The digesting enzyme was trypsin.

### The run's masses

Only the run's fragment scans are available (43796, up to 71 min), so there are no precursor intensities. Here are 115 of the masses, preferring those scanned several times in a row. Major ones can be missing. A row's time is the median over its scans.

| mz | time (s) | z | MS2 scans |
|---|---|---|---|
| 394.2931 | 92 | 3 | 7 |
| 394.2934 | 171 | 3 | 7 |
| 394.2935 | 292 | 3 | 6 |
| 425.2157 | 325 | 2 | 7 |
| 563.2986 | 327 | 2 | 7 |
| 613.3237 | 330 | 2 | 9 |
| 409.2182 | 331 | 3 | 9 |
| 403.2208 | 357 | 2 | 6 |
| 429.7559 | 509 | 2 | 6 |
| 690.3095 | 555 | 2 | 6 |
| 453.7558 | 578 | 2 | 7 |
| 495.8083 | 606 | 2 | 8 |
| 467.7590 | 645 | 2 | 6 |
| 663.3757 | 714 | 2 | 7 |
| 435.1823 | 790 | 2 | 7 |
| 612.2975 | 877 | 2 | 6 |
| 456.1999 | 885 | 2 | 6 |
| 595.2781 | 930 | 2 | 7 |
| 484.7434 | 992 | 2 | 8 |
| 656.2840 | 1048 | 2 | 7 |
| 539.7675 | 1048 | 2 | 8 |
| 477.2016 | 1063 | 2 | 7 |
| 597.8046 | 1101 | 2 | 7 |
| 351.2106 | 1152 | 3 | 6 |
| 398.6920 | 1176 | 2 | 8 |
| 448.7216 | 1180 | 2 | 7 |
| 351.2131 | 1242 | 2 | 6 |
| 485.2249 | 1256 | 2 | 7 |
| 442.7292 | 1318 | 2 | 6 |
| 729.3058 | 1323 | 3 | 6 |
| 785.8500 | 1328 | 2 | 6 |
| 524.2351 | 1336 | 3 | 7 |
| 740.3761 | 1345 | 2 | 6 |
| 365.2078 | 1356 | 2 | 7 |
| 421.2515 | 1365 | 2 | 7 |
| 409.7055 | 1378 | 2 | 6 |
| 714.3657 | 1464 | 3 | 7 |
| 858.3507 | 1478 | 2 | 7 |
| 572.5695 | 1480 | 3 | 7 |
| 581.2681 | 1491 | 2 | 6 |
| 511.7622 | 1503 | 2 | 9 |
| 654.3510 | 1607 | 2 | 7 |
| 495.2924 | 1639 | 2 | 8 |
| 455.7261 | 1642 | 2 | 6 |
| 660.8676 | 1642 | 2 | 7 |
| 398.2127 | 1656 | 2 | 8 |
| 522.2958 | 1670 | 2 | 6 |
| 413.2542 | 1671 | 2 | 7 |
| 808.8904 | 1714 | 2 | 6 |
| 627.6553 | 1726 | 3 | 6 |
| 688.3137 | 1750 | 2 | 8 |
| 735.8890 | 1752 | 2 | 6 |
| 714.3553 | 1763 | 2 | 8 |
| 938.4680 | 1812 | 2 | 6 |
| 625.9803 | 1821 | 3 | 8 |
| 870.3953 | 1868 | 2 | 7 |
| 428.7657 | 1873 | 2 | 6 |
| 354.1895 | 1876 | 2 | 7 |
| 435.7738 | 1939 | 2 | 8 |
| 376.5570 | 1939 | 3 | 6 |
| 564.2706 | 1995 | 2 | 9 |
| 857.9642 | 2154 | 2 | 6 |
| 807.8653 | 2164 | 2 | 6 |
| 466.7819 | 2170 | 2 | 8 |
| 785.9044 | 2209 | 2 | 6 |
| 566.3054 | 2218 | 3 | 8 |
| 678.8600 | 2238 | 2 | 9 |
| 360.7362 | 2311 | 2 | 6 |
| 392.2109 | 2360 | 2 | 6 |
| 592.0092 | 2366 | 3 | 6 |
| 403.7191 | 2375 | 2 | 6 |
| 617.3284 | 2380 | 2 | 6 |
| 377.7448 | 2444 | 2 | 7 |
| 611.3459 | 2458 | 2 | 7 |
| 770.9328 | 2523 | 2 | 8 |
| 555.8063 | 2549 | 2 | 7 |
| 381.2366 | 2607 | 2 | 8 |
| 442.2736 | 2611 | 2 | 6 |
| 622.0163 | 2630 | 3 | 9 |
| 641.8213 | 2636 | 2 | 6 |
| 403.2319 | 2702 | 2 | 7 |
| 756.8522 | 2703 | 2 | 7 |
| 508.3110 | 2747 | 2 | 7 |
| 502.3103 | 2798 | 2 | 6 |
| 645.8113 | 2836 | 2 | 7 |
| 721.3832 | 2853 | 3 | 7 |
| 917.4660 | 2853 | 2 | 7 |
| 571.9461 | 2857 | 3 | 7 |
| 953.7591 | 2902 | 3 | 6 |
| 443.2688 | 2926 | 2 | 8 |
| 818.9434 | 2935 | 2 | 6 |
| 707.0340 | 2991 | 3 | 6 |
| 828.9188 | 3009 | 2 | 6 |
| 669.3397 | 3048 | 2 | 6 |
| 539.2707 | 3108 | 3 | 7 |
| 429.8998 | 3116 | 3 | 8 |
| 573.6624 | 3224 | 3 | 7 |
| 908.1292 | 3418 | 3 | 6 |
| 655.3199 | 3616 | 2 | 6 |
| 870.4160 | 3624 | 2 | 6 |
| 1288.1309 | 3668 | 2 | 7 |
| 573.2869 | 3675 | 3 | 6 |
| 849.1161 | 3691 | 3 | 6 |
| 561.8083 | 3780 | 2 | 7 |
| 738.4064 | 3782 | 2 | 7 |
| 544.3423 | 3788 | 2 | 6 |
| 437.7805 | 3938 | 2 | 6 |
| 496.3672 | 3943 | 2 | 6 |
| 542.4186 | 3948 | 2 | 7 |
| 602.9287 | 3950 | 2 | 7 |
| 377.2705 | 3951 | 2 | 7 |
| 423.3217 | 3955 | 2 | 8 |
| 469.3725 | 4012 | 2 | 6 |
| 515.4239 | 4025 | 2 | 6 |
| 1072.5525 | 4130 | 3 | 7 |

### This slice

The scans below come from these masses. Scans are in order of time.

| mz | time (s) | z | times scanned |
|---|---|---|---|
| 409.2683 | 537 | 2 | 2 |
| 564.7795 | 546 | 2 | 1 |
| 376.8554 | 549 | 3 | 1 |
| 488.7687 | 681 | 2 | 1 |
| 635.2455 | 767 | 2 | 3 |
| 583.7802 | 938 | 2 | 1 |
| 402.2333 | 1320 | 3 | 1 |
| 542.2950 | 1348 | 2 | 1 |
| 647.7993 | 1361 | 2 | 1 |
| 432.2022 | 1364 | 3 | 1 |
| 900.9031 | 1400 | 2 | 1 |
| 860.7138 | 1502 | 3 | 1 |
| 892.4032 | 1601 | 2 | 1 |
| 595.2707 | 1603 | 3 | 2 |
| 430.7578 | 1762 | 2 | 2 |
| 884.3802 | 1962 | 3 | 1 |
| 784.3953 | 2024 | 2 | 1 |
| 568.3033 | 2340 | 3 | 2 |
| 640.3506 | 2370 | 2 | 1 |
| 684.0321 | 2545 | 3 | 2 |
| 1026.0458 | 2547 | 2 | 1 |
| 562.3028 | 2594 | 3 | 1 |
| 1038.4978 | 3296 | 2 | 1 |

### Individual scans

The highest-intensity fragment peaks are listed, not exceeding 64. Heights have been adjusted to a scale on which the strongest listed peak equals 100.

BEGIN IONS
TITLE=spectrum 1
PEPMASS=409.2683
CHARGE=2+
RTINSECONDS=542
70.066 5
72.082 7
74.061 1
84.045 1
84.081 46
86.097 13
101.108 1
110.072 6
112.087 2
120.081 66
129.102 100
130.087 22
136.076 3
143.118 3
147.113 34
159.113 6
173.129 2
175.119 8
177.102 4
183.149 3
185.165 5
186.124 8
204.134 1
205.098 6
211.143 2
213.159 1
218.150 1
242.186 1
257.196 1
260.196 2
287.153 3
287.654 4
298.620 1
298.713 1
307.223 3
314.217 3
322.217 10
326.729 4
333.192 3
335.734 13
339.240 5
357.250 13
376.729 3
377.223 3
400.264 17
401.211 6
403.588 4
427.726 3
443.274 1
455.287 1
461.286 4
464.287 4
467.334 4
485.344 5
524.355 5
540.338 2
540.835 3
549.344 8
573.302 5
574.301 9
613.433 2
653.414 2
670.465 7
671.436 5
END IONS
Sequence: FGKKPIK (99%)
Interpreted peaks:
147.113: y_1
260.196: y_2
357.250: y_3
485.344: y_4
613.433: y_5
307.223: y_5^2
670.465: y_6
335.734: y_6^2
205.098: b_2
333.192: b_3
461.286: b_4
129.102: y_1-H2O
130.087: y_1-NH3
242.186: y_2-H2O
339.240: y_3-H2O
467.334: y_4-H2O
298.713: y_5-NH3^2
443.274: b_4-H2O
653.414: b_6-H2O
177.102: a_2
400.264: prec-H2O^2
183.149: int(PI-CO)
186.124: int(GK)
211.143: int(PI)
257.196: int(KK)
314.217: int(GKK)
70.066: imm. P
84.081: imm. K-NH3
86.097: imm. L/I
101.108: imm. K
120.081: imm. F

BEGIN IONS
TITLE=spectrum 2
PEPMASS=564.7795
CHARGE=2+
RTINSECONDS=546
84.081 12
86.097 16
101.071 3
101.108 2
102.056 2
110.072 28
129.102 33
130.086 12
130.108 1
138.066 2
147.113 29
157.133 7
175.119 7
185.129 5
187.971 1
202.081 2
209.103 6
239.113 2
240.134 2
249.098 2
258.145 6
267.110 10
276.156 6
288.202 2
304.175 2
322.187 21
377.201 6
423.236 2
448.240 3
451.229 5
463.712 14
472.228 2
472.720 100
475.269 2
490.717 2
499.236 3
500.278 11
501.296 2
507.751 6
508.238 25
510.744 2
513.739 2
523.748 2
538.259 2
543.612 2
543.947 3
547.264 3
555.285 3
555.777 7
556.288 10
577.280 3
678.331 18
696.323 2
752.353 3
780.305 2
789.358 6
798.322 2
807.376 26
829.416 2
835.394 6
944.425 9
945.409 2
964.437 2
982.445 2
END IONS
Sequence: LAHETEATEK (99%)
Interpreted peaks:
147.113: y_1
276.156: y_2
377.201: y_3
448.240: y_4
577.280: y_5
678.331: y_6
807.376: y_7
944.425: y_8
472.720: y_8^2
508.238: y_9^2
185.129: b_2
322.187: b_3
451.229: b_4
752.353: b_7
982.445: b_9
129.102: y_1-H2O
130.086: y_1-NH3
258.145: y_2-H2O
789.358: y_7-H2O
463.712: y_8-H2O^2
499.236: y_9-H2O^2
304.175: b_3-H2O
835.394: b_8-H2O
964.437: b_9-H2O
157.133: a_2
423.236: a_4
555.777: prec-H2O^2
209.103: int(AH)
239.113: int(HE-CO)
249.098: int(HE-H2O)
267.110: int(HE)
84.081: imm. K-NH3
86.097: imm. L/I
101.108: imm. K
102.056: imm. E
110.072: imm. H
130.108: y_1-H2O+i

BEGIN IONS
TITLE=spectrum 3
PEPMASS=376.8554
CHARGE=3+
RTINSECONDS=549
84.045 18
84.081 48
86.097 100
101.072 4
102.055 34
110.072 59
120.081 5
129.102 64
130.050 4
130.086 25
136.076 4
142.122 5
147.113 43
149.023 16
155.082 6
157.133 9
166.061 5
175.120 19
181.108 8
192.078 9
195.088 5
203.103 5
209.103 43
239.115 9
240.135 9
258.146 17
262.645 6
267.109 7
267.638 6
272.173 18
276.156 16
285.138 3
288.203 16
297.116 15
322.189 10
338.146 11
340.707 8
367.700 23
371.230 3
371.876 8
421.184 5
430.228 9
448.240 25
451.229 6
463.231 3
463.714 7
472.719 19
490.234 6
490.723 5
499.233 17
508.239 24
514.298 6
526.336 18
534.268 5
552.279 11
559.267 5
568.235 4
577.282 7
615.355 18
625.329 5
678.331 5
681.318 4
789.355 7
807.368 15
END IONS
Same neutral mass as scan 2, in a different charge state and at about the same time. The peaks in common include that scan's y_1, y_2, y_4, y_5, y_6, y_7, y_8^2 and y_9^2.
Sequence: LAHETEATEK (99%)
Interpreted peaks:
147.113: y_1
276.156: y_2
448.240: y_4
577.282: y_5
678.331: y_6
807.368: y_7
472.719: y_8^2
508.239: y_9^2
322.189: b_3
451.229: b_4
552.279: b_5
681.318: b_6
129.102: y_1-H2O
130.086: y_1-NH3
258.146: y_2-H2O
430.228: y_4-H2O
559.267: y_5-H2O
789.355: y_7-H2O
463.714: y_8-H2O^2
499.233: y_9-H2O^2
534.268: b_5-H2O
267.638: b_5-H2O^2
157.133: a_2
181.108: int(AH-CO)
209.103: int(AH)
239.115: int(HE-CO)
267.109: int(HE)
338.146: int(AHE)
84.045: imm. E-H2O
84.081: imm. K-NH3
86.097: imm. L/I
102.055: imm. E
110.072: imm. H

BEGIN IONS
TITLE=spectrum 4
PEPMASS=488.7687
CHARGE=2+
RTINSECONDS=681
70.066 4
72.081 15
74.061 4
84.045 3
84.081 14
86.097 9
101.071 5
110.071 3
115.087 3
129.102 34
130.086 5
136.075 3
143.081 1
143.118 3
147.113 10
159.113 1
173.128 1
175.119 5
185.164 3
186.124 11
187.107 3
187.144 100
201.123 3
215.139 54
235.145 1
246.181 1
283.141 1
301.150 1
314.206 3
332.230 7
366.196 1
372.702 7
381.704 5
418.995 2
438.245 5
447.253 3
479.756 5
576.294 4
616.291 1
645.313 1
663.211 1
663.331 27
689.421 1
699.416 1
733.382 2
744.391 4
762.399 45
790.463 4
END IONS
Sequence: TLVSEDGKK (99%)
Interpreted peaks:
147.113: y_1
332.230: y_3
447.253: y_4
576.294: y_5
663.331: y_6
762.399: y_7
381.704: y_7^2
438.245: y_8^2
215.139: b_2
314.206: b_3
645.313: b_6
129.102: y_1-H2O
130.086: y_1-NH3
744.391: y_7-H2O
372.702: y_7-H2O^2
74.061: a_1
187.144: a_2
479.756: prec-H2O^2
159.113: int(VS-CO)
186.124: int(GK)
187.107: int(VS)
301.150: int(DGK)
72.081: imm. V
84.045: imm. E-H2O
84.081: imm. K-NH3
86.097: imm. L/I

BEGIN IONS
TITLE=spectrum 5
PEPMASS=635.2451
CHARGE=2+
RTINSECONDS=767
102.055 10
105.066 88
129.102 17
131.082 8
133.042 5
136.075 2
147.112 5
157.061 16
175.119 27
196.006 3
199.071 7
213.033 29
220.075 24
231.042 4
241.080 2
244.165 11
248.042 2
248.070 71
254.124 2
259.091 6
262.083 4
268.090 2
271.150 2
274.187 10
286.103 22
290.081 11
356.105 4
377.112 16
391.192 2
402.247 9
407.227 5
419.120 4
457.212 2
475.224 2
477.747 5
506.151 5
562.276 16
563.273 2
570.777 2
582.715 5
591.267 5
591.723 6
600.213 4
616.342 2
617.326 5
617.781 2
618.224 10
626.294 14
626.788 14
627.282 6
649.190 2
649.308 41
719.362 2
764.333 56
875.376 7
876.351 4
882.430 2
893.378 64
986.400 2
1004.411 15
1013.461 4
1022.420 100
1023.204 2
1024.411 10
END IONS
Sequence: SC(+57.02)EEDSC(+57.02)QVR (99%)
Interpreted peaks:
175.119: y_1
274.187: y_2
402.247: y_3
562.276: y_4
649.308: y_5
764.333: y_6
893.378: y_7
1022.420: y_8
248.070: b_2
377.112: b_3
506.151: b_4
876.351: y_7-NH3
1004.411: y_8-H2O
220.075: a_2
241.080: int(EE-H2O)
259.091: int(EE)
262.083: int(C(+57.02)E-CO)
290.081: int(C(+57.02)E)
419.120: int(C(+57.02)EE)
102.055: imm. E
133.042: imm. C(cam)

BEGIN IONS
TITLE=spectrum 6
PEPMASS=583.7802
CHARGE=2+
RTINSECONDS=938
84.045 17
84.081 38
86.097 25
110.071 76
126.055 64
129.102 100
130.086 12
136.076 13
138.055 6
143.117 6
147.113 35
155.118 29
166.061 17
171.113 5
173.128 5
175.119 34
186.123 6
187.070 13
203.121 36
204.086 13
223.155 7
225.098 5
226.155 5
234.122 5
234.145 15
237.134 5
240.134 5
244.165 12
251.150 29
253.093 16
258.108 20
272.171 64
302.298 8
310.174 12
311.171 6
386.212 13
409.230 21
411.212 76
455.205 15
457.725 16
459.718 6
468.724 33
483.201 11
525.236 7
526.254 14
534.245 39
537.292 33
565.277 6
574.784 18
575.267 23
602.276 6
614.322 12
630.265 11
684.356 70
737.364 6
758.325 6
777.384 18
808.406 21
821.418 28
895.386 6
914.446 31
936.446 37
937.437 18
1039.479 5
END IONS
Sequence: VMDHFQHPR (99%)
Interpreted peaks:
175.119: y_1
272.171: y_2
409.230: y_3
537.292: y_4
684.356: y_5
821.418: y_6
411.212: y_6^2
936.446: y_7
468.724: y_7^2
534.245: y_8^2
483.201: b_4
630.265: b_5
758.325: b_6
895.386: b_7
459.718: y_7-H2O^2
525.236: y_8-H2O^2
203.121: a_2
455.205: a_4
602.276: a_5
575.267: prec-NH3^2
225.098: int(DH-CO)
253.093: int(DH)
84.045: imm. Q-NH3
110.071: imm. H

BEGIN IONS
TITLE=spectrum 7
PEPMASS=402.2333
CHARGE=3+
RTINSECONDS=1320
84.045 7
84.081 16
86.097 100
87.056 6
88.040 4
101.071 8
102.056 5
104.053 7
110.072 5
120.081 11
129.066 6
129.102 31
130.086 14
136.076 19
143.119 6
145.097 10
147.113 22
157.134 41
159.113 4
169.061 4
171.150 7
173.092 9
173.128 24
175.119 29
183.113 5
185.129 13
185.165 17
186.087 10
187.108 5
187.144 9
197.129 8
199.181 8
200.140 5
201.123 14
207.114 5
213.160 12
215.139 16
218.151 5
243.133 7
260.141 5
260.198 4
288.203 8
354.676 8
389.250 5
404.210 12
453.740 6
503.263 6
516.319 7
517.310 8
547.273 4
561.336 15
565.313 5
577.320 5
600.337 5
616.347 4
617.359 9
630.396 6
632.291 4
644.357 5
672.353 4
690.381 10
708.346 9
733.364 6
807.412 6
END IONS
Sequence: AIIVVGGGSM(+15.99)KR as its M+1 isotope (50%)
Interpreted peaks:
175.119: y_1
708.346: y_7
354.676: y_7^2
807.412: y_8
404.210: y_8^2
453.740: y_9^2
185.129: b_2
260.141: y_4-H2O^2
157.134: a_2
84.081: imm. K-NH3
86.097: imm. L/I
104.053: imm. M

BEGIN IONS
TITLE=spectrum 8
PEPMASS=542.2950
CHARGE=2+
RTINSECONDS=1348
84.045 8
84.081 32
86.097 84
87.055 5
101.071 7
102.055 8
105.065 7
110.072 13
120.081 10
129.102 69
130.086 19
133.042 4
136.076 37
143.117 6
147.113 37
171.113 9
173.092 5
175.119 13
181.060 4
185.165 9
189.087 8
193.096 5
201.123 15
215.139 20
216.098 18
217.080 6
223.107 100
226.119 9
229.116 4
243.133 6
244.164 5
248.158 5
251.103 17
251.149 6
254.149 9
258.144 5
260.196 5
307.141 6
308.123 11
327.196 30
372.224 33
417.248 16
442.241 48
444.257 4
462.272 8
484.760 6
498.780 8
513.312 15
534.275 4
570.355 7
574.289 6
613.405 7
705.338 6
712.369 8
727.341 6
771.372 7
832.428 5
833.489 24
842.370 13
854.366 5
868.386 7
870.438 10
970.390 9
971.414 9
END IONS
Sequence: SYGYKLPQK (99%)
Interpreted peaks:
147.113: y_1
372.224: y_3
613.405: y_5
833.489: y_7
417.248: y_7^2
498.780: y_8^2
251.103: b_2
308.123: b_3
712.369: b_6
129.102: y_1-H2O
130.086: y_1-NH3
258.144: y_2-NH3
223.107: a_2
226.119: int(PQ)
462.272: int(GYKL)
84.045: imm. Q-NH3
84.081: imm. K-NH3
86.097: imm. L/I
101.071: imm. Q
136.076: imm. Y

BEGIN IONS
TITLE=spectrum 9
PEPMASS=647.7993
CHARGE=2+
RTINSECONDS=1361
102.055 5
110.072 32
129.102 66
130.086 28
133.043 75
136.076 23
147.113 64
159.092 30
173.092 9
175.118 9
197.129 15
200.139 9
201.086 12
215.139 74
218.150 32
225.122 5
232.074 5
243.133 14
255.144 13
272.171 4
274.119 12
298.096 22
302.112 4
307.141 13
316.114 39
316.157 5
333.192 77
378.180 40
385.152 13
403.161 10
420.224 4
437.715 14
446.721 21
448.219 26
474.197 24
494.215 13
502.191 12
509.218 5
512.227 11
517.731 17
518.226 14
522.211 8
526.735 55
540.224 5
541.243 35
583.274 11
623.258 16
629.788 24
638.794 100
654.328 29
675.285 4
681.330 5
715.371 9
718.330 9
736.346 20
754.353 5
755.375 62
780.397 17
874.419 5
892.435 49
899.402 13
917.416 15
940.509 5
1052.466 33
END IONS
Sequence: EIC(+57.02)HTLYC(+57.02)AK (99%)
Interpreted peaks:
147.113: y_1
218.150: y_2
378.180: y_3
541.243: y_4
654.328: y_5
755.375: y_6
892.435: y_7
446.721: y_7^2
1052.466: y_8
526.735: y_8^2
583.274: y_9^2
243.133: b_2
403.161: b_3
540.224: b_4
754.353: b_6
917.416: b_7
129.102: y_1-H2O
130.086: y_1-NH3
200.139: y_2-H2O
874.419: y_7-H2O
437.715: y_7-H2O^2
517.731: y_8-H2O^2
518.226: y_8-NH3^2
225.122: b_2-H2O
385.152: b_3-H2O
522.211: b_4-H2O
623.258: b_5-H2O
736.346: b_6-H2O
899.402: b_7-H2O
102.055: a_1
215.139: a_2
512.227: a_4
638.794: prec-H2O^2
232.074: int(C(+57.02)A)
274.119: int(IC(+57.02))
298.096: int(C(+57.02)H)
110.072: imm. H
133.043: imm. C(cam)
136.076: imm. Y

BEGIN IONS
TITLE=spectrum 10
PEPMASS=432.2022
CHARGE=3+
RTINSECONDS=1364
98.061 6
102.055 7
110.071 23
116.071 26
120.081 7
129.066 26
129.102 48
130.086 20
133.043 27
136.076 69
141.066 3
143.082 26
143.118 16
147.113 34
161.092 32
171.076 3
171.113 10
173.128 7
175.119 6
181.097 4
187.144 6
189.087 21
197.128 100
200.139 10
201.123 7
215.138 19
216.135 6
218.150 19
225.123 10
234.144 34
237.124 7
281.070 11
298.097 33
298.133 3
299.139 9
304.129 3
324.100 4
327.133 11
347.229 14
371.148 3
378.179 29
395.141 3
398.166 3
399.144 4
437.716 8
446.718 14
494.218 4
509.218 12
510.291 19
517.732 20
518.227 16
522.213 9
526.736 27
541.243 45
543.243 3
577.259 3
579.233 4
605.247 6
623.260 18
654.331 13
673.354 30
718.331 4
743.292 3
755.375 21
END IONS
Same neutral mass as scan 9, at another charge and at about the same time. Shared peaks include scan 9's y_1, y_2, y_3, y_4, y_5, y_6, y_7^2 and y_8^2.
Sequence: EIC(+57.02)HTLYC(+57.02)AK (99%)
Interpreted peaks:
147.113: y_1
218.150: y_2
378.179: y_3
541.243: y_4
654.331: y_5
755.375: y_6
446.718: y_7^2
526.736: y_8^2
129.102: y_1-H2O
130.086: y_1-NH3
200.139: y_2-H2O
201.123: y_2-NH3
437.716: y_7-H2O^2
517.732: y_8-H2O^2
518.227: y_8-NH3^2
225.123: b_2-H2O
522.213: b_4-H2O
623.260: b_5-H2O
102.055: a_1
215.138: a_2
298.097: int(C(+57.02)H)
324.100: int(YC(+57.02))
395.141: int(YC(+57.02)A)
399.144: int(C(+57.02)HT)
110.071: imm. H
133.043: imm. C(cam)
136.076: imm. Y

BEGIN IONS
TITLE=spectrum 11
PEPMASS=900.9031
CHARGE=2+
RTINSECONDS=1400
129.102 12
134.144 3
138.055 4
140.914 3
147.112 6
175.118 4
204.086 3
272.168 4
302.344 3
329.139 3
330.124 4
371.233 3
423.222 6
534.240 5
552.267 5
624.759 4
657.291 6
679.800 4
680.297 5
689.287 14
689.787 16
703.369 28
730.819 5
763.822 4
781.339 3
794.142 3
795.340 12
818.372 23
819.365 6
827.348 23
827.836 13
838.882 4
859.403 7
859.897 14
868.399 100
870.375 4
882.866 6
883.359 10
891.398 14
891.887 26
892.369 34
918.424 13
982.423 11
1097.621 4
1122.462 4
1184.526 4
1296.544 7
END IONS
Sequence: RM(+15.99)TEGIYDHEEFEK as its M+1 isotope (60%)
Interpreted peaks:
147.112: y_1
423.222: y_3
552.267: y_4
818.372: y_6
534.240: b_4
982.423: b_8
624.759: b_10^2
689.287: b_11^2
827.348: b_13^2
129.102: y_1-H2O
689.787: y_11-NH3^2
918.424: b_8-CH4SO
1184.526: b_10-CH4SO
680.297: b_11-H2O^2
868.399: prec-CH4SO^2
891.398: prec-H2O^2
891.887: prec-NH3^2

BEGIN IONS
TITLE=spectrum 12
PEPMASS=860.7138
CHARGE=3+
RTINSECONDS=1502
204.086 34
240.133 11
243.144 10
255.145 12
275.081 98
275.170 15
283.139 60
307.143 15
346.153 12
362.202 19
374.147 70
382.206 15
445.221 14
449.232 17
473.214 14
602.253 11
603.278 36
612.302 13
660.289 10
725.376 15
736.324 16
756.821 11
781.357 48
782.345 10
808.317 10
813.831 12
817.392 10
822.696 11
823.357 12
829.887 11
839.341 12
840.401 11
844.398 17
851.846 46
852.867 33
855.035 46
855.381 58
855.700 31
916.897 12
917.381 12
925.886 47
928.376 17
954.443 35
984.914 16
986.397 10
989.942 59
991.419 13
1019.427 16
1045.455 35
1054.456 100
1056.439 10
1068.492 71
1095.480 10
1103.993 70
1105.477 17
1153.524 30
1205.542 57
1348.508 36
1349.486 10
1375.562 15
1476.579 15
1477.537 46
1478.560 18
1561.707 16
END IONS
Sequence: GGC(+57.02)VVEKEC(+57.02)PC(+57.02)VHNNDLYSSGAK (99%)
Interpreted peaks:
275.170: y_3
362.202: y_4
449.232: y_5
612.302: y_6
725.376: y_7
840.401: y_8
954.443: y_9
1068.492: y_10
1205.542: y_11
603.278: y_11^2
1561.707: y_14
781.357: y_14^2
925.886: y_16^2
989.942: y_17^2
1054.456: y_18^2
1103.993: y_19^2
1153.524: y_20^2
822.696: y_21^3
275.081: b_3
374.147: b_4
473.214: b_5
602.253: b_6
1019.427: b_9
1375.562: b_12
756.821: b_13^2
813.831: b_14^2
928.376: b_16^2
984.914: b_17^2
852.867: y_15-NH3^2
916.897: y_16-H2O^2
917.381: y_16-NH3^2
1045.455: y_18-H2O^2
1095.480: y_19-NH3^2
346.153: a_4
445.221: a_5
855.035: prec-NH3^3

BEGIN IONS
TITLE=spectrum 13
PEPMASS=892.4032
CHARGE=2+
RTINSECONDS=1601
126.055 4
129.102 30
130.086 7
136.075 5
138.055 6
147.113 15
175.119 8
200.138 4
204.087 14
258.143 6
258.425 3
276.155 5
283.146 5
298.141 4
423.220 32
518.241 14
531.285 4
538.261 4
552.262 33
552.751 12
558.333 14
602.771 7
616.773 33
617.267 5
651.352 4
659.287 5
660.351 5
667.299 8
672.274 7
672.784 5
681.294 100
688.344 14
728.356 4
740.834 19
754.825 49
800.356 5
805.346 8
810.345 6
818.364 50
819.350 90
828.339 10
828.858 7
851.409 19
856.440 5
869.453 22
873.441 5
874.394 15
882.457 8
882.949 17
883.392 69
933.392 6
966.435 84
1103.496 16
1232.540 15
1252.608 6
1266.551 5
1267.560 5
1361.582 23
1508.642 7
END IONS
Sequence: RMTEGIYDHEEFEK (99%)
Interpreted peaks:
147.113: y_1
276.155: y_2
423.220: y_3
552.262: y_4
818.364: y_6
933.392: y_7
1266.551: y_10
518.241: b_4
688.344: b_6
851.409: b_7
966.435: b_8
1103.496: b_9
1232.540: b_10
616.773: b_10^2
1361.582: b_11
681.294: b_11^2
1508.642: b_12
754.825: b_12^2
819.350: b_13^2
129.102: y_1-H2O
130.086: y_1-NH3
258.143: y_2-H2O
800.356: y_6-H2O
805.346: y_13-H2O^2
672.784: b_11-NH3^2
810.345: b_13-H2O^2
660.351: a_6
883.392: prec-H2O^2
136.075: imm. Y
1267.560: y_10+i

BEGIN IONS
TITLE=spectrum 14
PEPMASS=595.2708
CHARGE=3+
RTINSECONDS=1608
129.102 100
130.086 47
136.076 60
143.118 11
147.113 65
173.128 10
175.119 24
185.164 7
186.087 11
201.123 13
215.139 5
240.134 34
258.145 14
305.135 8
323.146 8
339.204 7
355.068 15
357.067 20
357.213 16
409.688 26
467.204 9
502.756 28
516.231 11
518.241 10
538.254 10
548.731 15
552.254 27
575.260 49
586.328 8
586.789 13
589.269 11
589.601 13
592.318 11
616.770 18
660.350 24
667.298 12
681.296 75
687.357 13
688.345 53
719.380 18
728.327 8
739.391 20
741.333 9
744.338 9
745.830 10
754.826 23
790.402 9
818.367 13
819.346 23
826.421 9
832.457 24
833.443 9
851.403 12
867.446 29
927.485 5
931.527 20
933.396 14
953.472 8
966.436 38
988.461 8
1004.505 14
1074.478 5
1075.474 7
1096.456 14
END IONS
The same neutral mass as scan 13, at another charge and at about the same time. Shared peaks include that scan's b_7, b_8, b_10^2, b_12^2, b_13^2, y_1, y_6 and y_7.
Sequence: RMTEGIYDHEEFEK (99%)
Interpreted peaks:
147.113: y_1
818.367: y_6
409.688: y_6^2
933.396: y_7
467.204: y_7^2
1096.456: y_8
548.731: y_8^2
518.241: b_4
575.260: b_5
688.345: b_6
851.403: b_7
966.436: b_8
552.254: b_9^2
616.770: b_10^2
754.826: b_12^2
819.346: b_13^2
129.102: y_1-H2O
130.086: y_1-NH3
258.145: y_2-H2O
745.830: b_12-H2O^2
660.350: a_6
589.269: prec-H2O^3
589.601: prec-NH3^3
136.076: imm. Y

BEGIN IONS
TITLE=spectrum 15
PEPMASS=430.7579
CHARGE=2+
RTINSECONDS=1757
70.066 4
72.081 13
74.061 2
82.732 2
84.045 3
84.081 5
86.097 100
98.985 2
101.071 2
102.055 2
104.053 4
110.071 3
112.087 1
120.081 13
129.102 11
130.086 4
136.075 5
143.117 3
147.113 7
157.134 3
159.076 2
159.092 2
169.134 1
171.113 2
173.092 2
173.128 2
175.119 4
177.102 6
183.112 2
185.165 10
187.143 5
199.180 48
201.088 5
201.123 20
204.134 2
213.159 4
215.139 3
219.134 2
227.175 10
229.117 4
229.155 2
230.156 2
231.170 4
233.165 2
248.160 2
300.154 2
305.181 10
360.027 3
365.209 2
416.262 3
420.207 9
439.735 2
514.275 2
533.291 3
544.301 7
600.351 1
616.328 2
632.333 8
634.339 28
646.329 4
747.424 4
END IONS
Sequence: IITIDGTK (99%)
Interpreted peaks:
147.113: y_1
248.160: y_2
305.181: y_3
420.207: y_4
533.291: y_5
634.339: y_6
747.424: y_7
227.175: b_2
129.102: y_1-H2O
130.086: y_1-NH3
616.328: y_6-H2O
365.209: y_7-H2O^2
199.180: a_2
159.076: int(GT)
187.143: int(IT-CO)
201.123: int(ID-CO)
215.139: int(IT)
229.117: int(ID)
74.061: imm. T
84.081: imm. K-NH3
86.097: imm. L/I

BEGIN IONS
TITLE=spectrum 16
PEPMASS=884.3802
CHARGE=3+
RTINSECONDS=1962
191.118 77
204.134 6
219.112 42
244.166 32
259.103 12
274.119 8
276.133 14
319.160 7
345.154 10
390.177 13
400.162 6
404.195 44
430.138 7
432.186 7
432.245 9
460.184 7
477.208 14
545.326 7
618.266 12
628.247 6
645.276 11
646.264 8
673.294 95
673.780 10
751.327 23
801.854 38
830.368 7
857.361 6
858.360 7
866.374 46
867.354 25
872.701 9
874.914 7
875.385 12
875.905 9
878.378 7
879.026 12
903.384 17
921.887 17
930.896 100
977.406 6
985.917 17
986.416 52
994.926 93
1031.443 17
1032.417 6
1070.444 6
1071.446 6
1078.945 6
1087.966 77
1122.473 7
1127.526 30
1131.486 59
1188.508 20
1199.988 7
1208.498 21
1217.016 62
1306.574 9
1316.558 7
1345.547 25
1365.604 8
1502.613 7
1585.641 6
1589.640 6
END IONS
Sequence: AFGNSWQEETRPGC(+57.02)GATEPGDC(+57.02)PK (99%)
Interpreted peaks:
244.166: y_2
404.195: y_3
673.294: y_6
903.384: y_8
1031.443: y_10
1345.547: y_13
751.327: y_14^2
801.854: y_15^2
866.374: y_16^2
930.896: y_17^2
994.926: y_18^2
1087.966: y_19^2
1131.486: y_20^2
1188.508: y_21^2
1217.016: y_22^2
219.112: b_2
276.133: b_3
390.177: b_4
477.208: b_5
1306.574: b_11
857.361: y_16-H2O^2
921.887: y_17-H2O^2
985.917: y_18-H2O^2
986.416: y_18-NH3^2
1122.473: y_20-H2O^2
1208.498: y_22-NH3^2
460.184: b_5-NH3
645.276: b_6-H2O
646.264: b_6-NH3
191.118: a_2
878.378: prec-H2O^3
259.103: int(GNS)
274.119: int(SW)
430.138: int(PGDC(+57.02))

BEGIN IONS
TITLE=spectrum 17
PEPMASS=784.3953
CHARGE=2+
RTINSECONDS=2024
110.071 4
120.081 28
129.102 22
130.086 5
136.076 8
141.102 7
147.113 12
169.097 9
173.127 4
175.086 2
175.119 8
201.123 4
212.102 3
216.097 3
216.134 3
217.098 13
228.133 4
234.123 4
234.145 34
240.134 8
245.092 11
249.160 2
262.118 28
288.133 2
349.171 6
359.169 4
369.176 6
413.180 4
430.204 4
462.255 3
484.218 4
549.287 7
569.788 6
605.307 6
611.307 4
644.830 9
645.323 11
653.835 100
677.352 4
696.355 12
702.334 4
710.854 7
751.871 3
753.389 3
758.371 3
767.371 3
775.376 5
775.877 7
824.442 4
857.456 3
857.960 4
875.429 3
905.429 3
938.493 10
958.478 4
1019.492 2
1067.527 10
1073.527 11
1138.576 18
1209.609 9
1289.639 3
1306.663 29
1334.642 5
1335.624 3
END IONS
Sequence: FNPAAENKFSLDSK (99%)
Interpreted peaks:
147.113: y_1
234.145: y_2
349.171: y_3
462.255: y_4
549.287: y_5
696.355: y_6
938.493: y_8
1067.527: y_9
1138.576: y_10
569.788: y_10^2
1209.609: y_11
605.307: y_11^2
1306.663: y_12
653.835: y_12^2
710.854: y_13^2
262.118: b_2
359.169: b_3
430.204: b_4
1019.492: b_9
1334.642: b_12
129.102: y_1-H2O
130.086: y_1-NH3
216.134: y_2-H2O
1289.639: y_12-NH3
644.830: y_12-H2O^2
645.323: y_12-NH3^2
245.092: b_2-NH3
413.180: b_4-NH3
484.218: b_5-NH3
702.334: b_13-H2O^2
234.123: a_2
775.877: prec-NH3^2
141.102: int(PA-CO)
169.097: int(PA)
173.127: int(SL-CO)
201.123: int(SL)
212.102: int(NP)
240.134: int(PAA)
369.176: int(PAAE)
120.081: imm. F

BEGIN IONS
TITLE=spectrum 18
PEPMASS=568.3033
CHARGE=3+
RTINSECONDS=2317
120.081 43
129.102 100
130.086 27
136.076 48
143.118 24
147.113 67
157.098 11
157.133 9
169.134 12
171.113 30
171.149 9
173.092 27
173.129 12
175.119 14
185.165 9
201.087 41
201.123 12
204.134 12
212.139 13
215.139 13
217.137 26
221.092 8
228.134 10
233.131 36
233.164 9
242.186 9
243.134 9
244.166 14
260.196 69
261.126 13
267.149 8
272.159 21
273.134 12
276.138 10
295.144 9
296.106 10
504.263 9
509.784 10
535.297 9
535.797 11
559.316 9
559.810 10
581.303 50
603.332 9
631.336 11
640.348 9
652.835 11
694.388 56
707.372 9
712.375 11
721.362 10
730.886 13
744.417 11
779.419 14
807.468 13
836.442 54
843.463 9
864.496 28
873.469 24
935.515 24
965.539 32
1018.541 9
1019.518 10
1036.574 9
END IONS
Sequence: M(+15.99)KFFIDTAKVEDIK as its M+2 isotope (75%)
Interpreted peaks:
147.113: y_1
260.196: y_2
504.263: y_4
603.332: y_5
1018.541: y_9
276.138: b_2
721.362: b_12^2
129.102: y_1-H2O
130.086: y_1-NH3
242.186: y_2-H2O
631.336: y_11-NH3^2
212.139: b_2-CH4SO
120.081: imm. F

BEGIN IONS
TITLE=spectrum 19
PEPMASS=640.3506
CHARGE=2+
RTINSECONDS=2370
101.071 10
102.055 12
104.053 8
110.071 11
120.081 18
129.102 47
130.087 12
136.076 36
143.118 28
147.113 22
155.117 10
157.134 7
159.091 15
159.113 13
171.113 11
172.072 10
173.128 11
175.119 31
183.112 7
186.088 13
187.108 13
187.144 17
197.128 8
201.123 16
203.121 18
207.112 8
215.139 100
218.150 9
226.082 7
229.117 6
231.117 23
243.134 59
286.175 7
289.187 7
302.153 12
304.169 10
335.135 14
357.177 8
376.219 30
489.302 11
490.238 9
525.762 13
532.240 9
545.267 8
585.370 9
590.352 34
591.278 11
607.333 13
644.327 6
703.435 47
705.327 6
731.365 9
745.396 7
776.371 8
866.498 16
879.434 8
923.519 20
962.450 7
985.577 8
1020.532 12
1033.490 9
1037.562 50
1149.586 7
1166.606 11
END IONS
Sequence: LENGYLTISAAK (99%)
Interpreted peaks:
147.113: y_1
218.150: y_2
289.187: y_3
376.219: y_4
489.302: y_5
590.352: y_6
703.435: y_7
866.498: y_8
923.519: y_9
1037.562: y_10
1166.606: y_11
243.134: b_2
357.177: b_3
129.102: y_1-H2O
130.087: y_1-NH3
201.123: y_2-NH3
1020.532: y_10-NH3
1149.586: y_11-NH3
215.139: a_2
172.072: int(NG)
335.135: int(NGY)
102.055: imm. E
136.076: imm. Y

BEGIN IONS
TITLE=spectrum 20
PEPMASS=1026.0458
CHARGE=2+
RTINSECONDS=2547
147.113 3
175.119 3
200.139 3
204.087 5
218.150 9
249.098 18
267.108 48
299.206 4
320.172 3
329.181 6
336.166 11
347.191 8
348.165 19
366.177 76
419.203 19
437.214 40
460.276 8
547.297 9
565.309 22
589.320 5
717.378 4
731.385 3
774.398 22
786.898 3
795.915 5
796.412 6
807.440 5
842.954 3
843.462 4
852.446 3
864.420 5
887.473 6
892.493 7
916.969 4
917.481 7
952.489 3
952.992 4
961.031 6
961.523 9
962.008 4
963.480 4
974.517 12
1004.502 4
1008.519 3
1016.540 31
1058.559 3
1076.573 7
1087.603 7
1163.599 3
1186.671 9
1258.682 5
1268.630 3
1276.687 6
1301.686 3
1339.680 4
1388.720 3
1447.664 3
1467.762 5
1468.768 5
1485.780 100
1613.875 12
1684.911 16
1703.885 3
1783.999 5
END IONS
Sequence: EHVAKPSDVLSIGQEIEAK as its M+1 isotope (99%)
Interpreted peaks:
147.113: y_1
218.150: y_2
347.191: y_3
460.276: y_4
589.320: y_5
717.378: y_6
774.398: y_7
887.473: y_8
974.517: y_9
1087.603: y_10
1186.671: y_11
1301.686: y_12
1388.720: y_13
1485.780: y_14
1613.875: y_15
807.440: y_15^2
1684.911: y_16
842.954: y_16^2
1783.999: y_17
892.493: y_17^2
961.031: y_18^2
267.108: b_2
366.177: b_3
437.214: b_4
565.309: b_5
864.420: b_8
963.480: b_9
1076.573: b_10
1163.599: b_11
1276.687: b_12
731.385: b_14^2
795.915: b_15^2
1703.885: b_16
852.446: b_16^2
916.969: b_17^2
952.489: b_18^2
200.139: y_2-H2O
329.181: y_3-H2O
1467.762: y_14-H2O
1468.768: y_14-NH3
249.098: b_2-H2O
348.165: b_3-H2O
419.203: b_4-H2O
547.297: b_5-H2O
1058.559: b_10-H2O
1258.682: b_12-H2O
786.898: b_15-H2O^2
1016.540: prec-H2O^2
299.206: int(VAK)
796.412: b_15^2+i
843.462: y_16^2+i
952.992: b_18^2+i

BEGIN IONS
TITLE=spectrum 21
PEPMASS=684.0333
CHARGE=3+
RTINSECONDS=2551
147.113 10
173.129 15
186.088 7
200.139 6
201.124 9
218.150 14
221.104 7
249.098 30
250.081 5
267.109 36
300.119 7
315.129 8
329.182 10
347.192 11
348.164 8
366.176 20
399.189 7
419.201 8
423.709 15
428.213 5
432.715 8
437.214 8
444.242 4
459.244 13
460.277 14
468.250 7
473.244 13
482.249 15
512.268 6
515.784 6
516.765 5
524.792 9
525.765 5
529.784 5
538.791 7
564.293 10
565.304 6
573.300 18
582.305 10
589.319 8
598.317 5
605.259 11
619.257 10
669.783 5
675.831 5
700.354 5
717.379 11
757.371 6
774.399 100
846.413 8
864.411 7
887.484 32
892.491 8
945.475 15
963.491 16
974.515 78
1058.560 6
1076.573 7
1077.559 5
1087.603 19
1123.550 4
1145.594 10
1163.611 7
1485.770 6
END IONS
Sequence: EHVAKPSDVLSIGQEIEAK (99%)
Interpreted peaks:
147.113: y_1
218.150: y_2
347.192: y_3
460.277: y_4
589.319: y_5
717.379: y_6
774.399: y_7
887.484: y_8
444.242: y_8^2
974.515: y_9
1087.603: y_10
1485.770: y_14
892.491: y_17^2
267.109: b_2
366.176: b_3
437.214: b_4
565.304: b_5
864.411: b_8
432.715: b_8^2
963.491: b_9
482.249: b_9^2
1076.573: b_10
538.791: b_10^2
1163.611: b_11
582.305: b_11^2
200.139: y_2-H2O
201.124: y_2-NH3
329.182: y_3-H2O
700.354: y_6-NH3
757.371: y_7-NH3
249.098: b_2-H2O
348.164: b_3-H2O
419.201: b_4-H2O
846.413: b_8-H2O
423.709: b_8-H2O^2
945.475: b_9-H2O
473.244: b_9-H2O^2
1058.560: b_10-H2O
529.784: b_10-H2O^2
1145.594: b_11-H2O
573.300: b_11-H2O^2
186.088: int(GQ)
300.119: int(PSD)
315.129: int(GQE)
399.189: int(PSDV)
428.213: int(KPSD)
512.268: int(PSDVL)

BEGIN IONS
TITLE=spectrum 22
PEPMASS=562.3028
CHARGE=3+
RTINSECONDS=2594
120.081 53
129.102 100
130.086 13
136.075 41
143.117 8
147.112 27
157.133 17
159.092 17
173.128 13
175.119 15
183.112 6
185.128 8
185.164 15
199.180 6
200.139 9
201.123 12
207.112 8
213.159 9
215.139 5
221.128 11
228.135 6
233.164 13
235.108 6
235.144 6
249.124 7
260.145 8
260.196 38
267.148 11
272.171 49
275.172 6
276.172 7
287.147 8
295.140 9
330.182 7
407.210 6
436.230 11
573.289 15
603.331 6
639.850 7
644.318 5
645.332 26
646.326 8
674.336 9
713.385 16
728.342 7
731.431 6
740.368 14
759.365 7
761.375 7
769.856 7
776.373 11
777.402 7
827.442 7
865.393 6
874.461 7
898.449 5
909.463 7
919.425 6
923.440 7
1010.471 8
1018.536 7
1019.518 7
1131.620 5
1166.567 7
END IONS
Sequence: MKFFIDTAKVEDIK (99%)
Interpreted peaks:
147.112: y_1
260.196: y_2
603.331: y_5
731.431: y_6
1018.536: y_9
1131.620: y_10
639.850: y_11^2
713.385: y_12^2
260.145: b_2
407.210: b_3
129.102: y_1-H2O
130.086: y_1-NH3
761.375: b_13-NH3^2
120.081: imm. F

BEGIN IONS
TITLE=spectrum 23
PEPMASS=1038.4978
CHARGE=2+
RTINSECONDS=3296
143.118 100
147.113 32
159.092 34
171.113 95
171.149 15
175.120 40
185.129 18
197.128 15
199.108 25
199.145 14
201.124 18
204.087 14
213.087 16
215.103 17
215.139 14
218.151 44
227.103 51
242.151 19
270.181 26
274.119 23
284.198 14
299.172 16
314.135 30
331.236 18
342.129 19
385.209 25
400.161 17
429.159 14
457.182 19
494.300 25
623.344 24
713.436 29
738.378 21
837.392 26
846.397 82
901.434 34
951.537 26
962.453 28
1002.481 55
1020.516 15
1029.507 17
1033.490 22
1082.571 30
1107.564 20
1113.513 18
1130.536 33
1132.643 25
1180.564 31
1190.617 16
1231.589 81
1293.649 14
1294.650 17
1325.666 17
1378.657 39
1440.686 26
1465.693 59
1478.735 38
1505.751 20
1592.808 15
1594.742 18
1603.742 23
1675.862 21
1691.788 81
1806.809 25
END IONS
Sequence: DFHGISDIC(+57.02)MSVPTLLNR as its M+1 isotope (50%)
Interpreted peaks:
175.120: y_1
713.436: y_6
1190.617: y_10
1505.751: y_13
1675.862: y_15
400.161: b_3
457.182: b_4
837.392: b_15^2
1029.507: prec-NH3^2

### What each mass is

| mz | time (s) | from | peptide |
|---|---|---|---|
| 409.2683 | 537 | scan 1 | FGKKPIK |
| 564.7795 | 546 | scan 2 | LAHETEATEK |
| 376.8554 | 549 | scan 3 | LAHETEATEK |
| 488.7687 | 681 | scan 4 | TLVSEDGKK |
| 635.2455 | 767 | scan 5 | SC(+57.02)EEDSC(+57.02)QVR |
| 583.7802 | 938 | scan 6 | VMDHFQHPR |
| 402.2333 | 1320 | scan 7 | AIIVVGGGSM(+15.99)KR as its M+1 isotope (only a guess) |
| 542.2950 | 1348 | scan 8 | SYGYKLPQK |
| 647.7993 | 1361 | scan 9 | EIC(+57.02)HTLYC(+57.02)AK |
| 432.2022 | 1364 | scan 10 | EIC(+57.02)HTLYC(+57.02)AK |
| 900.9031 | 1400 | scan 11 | RM(+15.99)TEGIYDHEEFEK as its M+1 isotope (uncertain) |
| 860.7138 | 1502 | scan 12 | GGC(+57.02)VVEKEC(+57.02)PC(+57.02)VHNNDLYSSGAK |
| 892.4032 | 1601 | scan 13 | RMTEGIYDHEEFEK |
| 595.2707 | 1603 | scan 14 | RMTEGIYDHEEFEK |
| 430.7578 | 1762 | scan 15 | IITIDGTK |
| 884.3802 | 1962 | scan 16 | AFGNSWQEETRPGC(+57.02)GATEPGDC(+57.02)PK |
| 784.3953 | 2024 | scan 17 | FNPAAENKFSLDSK |
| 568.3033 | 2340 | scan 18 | M(+15.99)KFFIDTAKVEDIK as its M+2 isotope (uncertain) |
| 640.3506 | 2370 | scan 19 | LENGYLTISAAK |
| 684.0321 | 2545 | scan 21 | EHVAKPSDVLSIGQEIEAK |
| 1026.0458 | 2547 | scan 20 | EHVAKPSDVLSIGQEIEAK as its M+1 isotope |
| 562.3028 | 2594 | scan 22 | MKFFIDTAKVEDIK |
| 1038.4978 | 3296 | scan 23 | DFHGISDIC(+57.02)MSVPTLLNR as its M+1 isotope (uncertain) |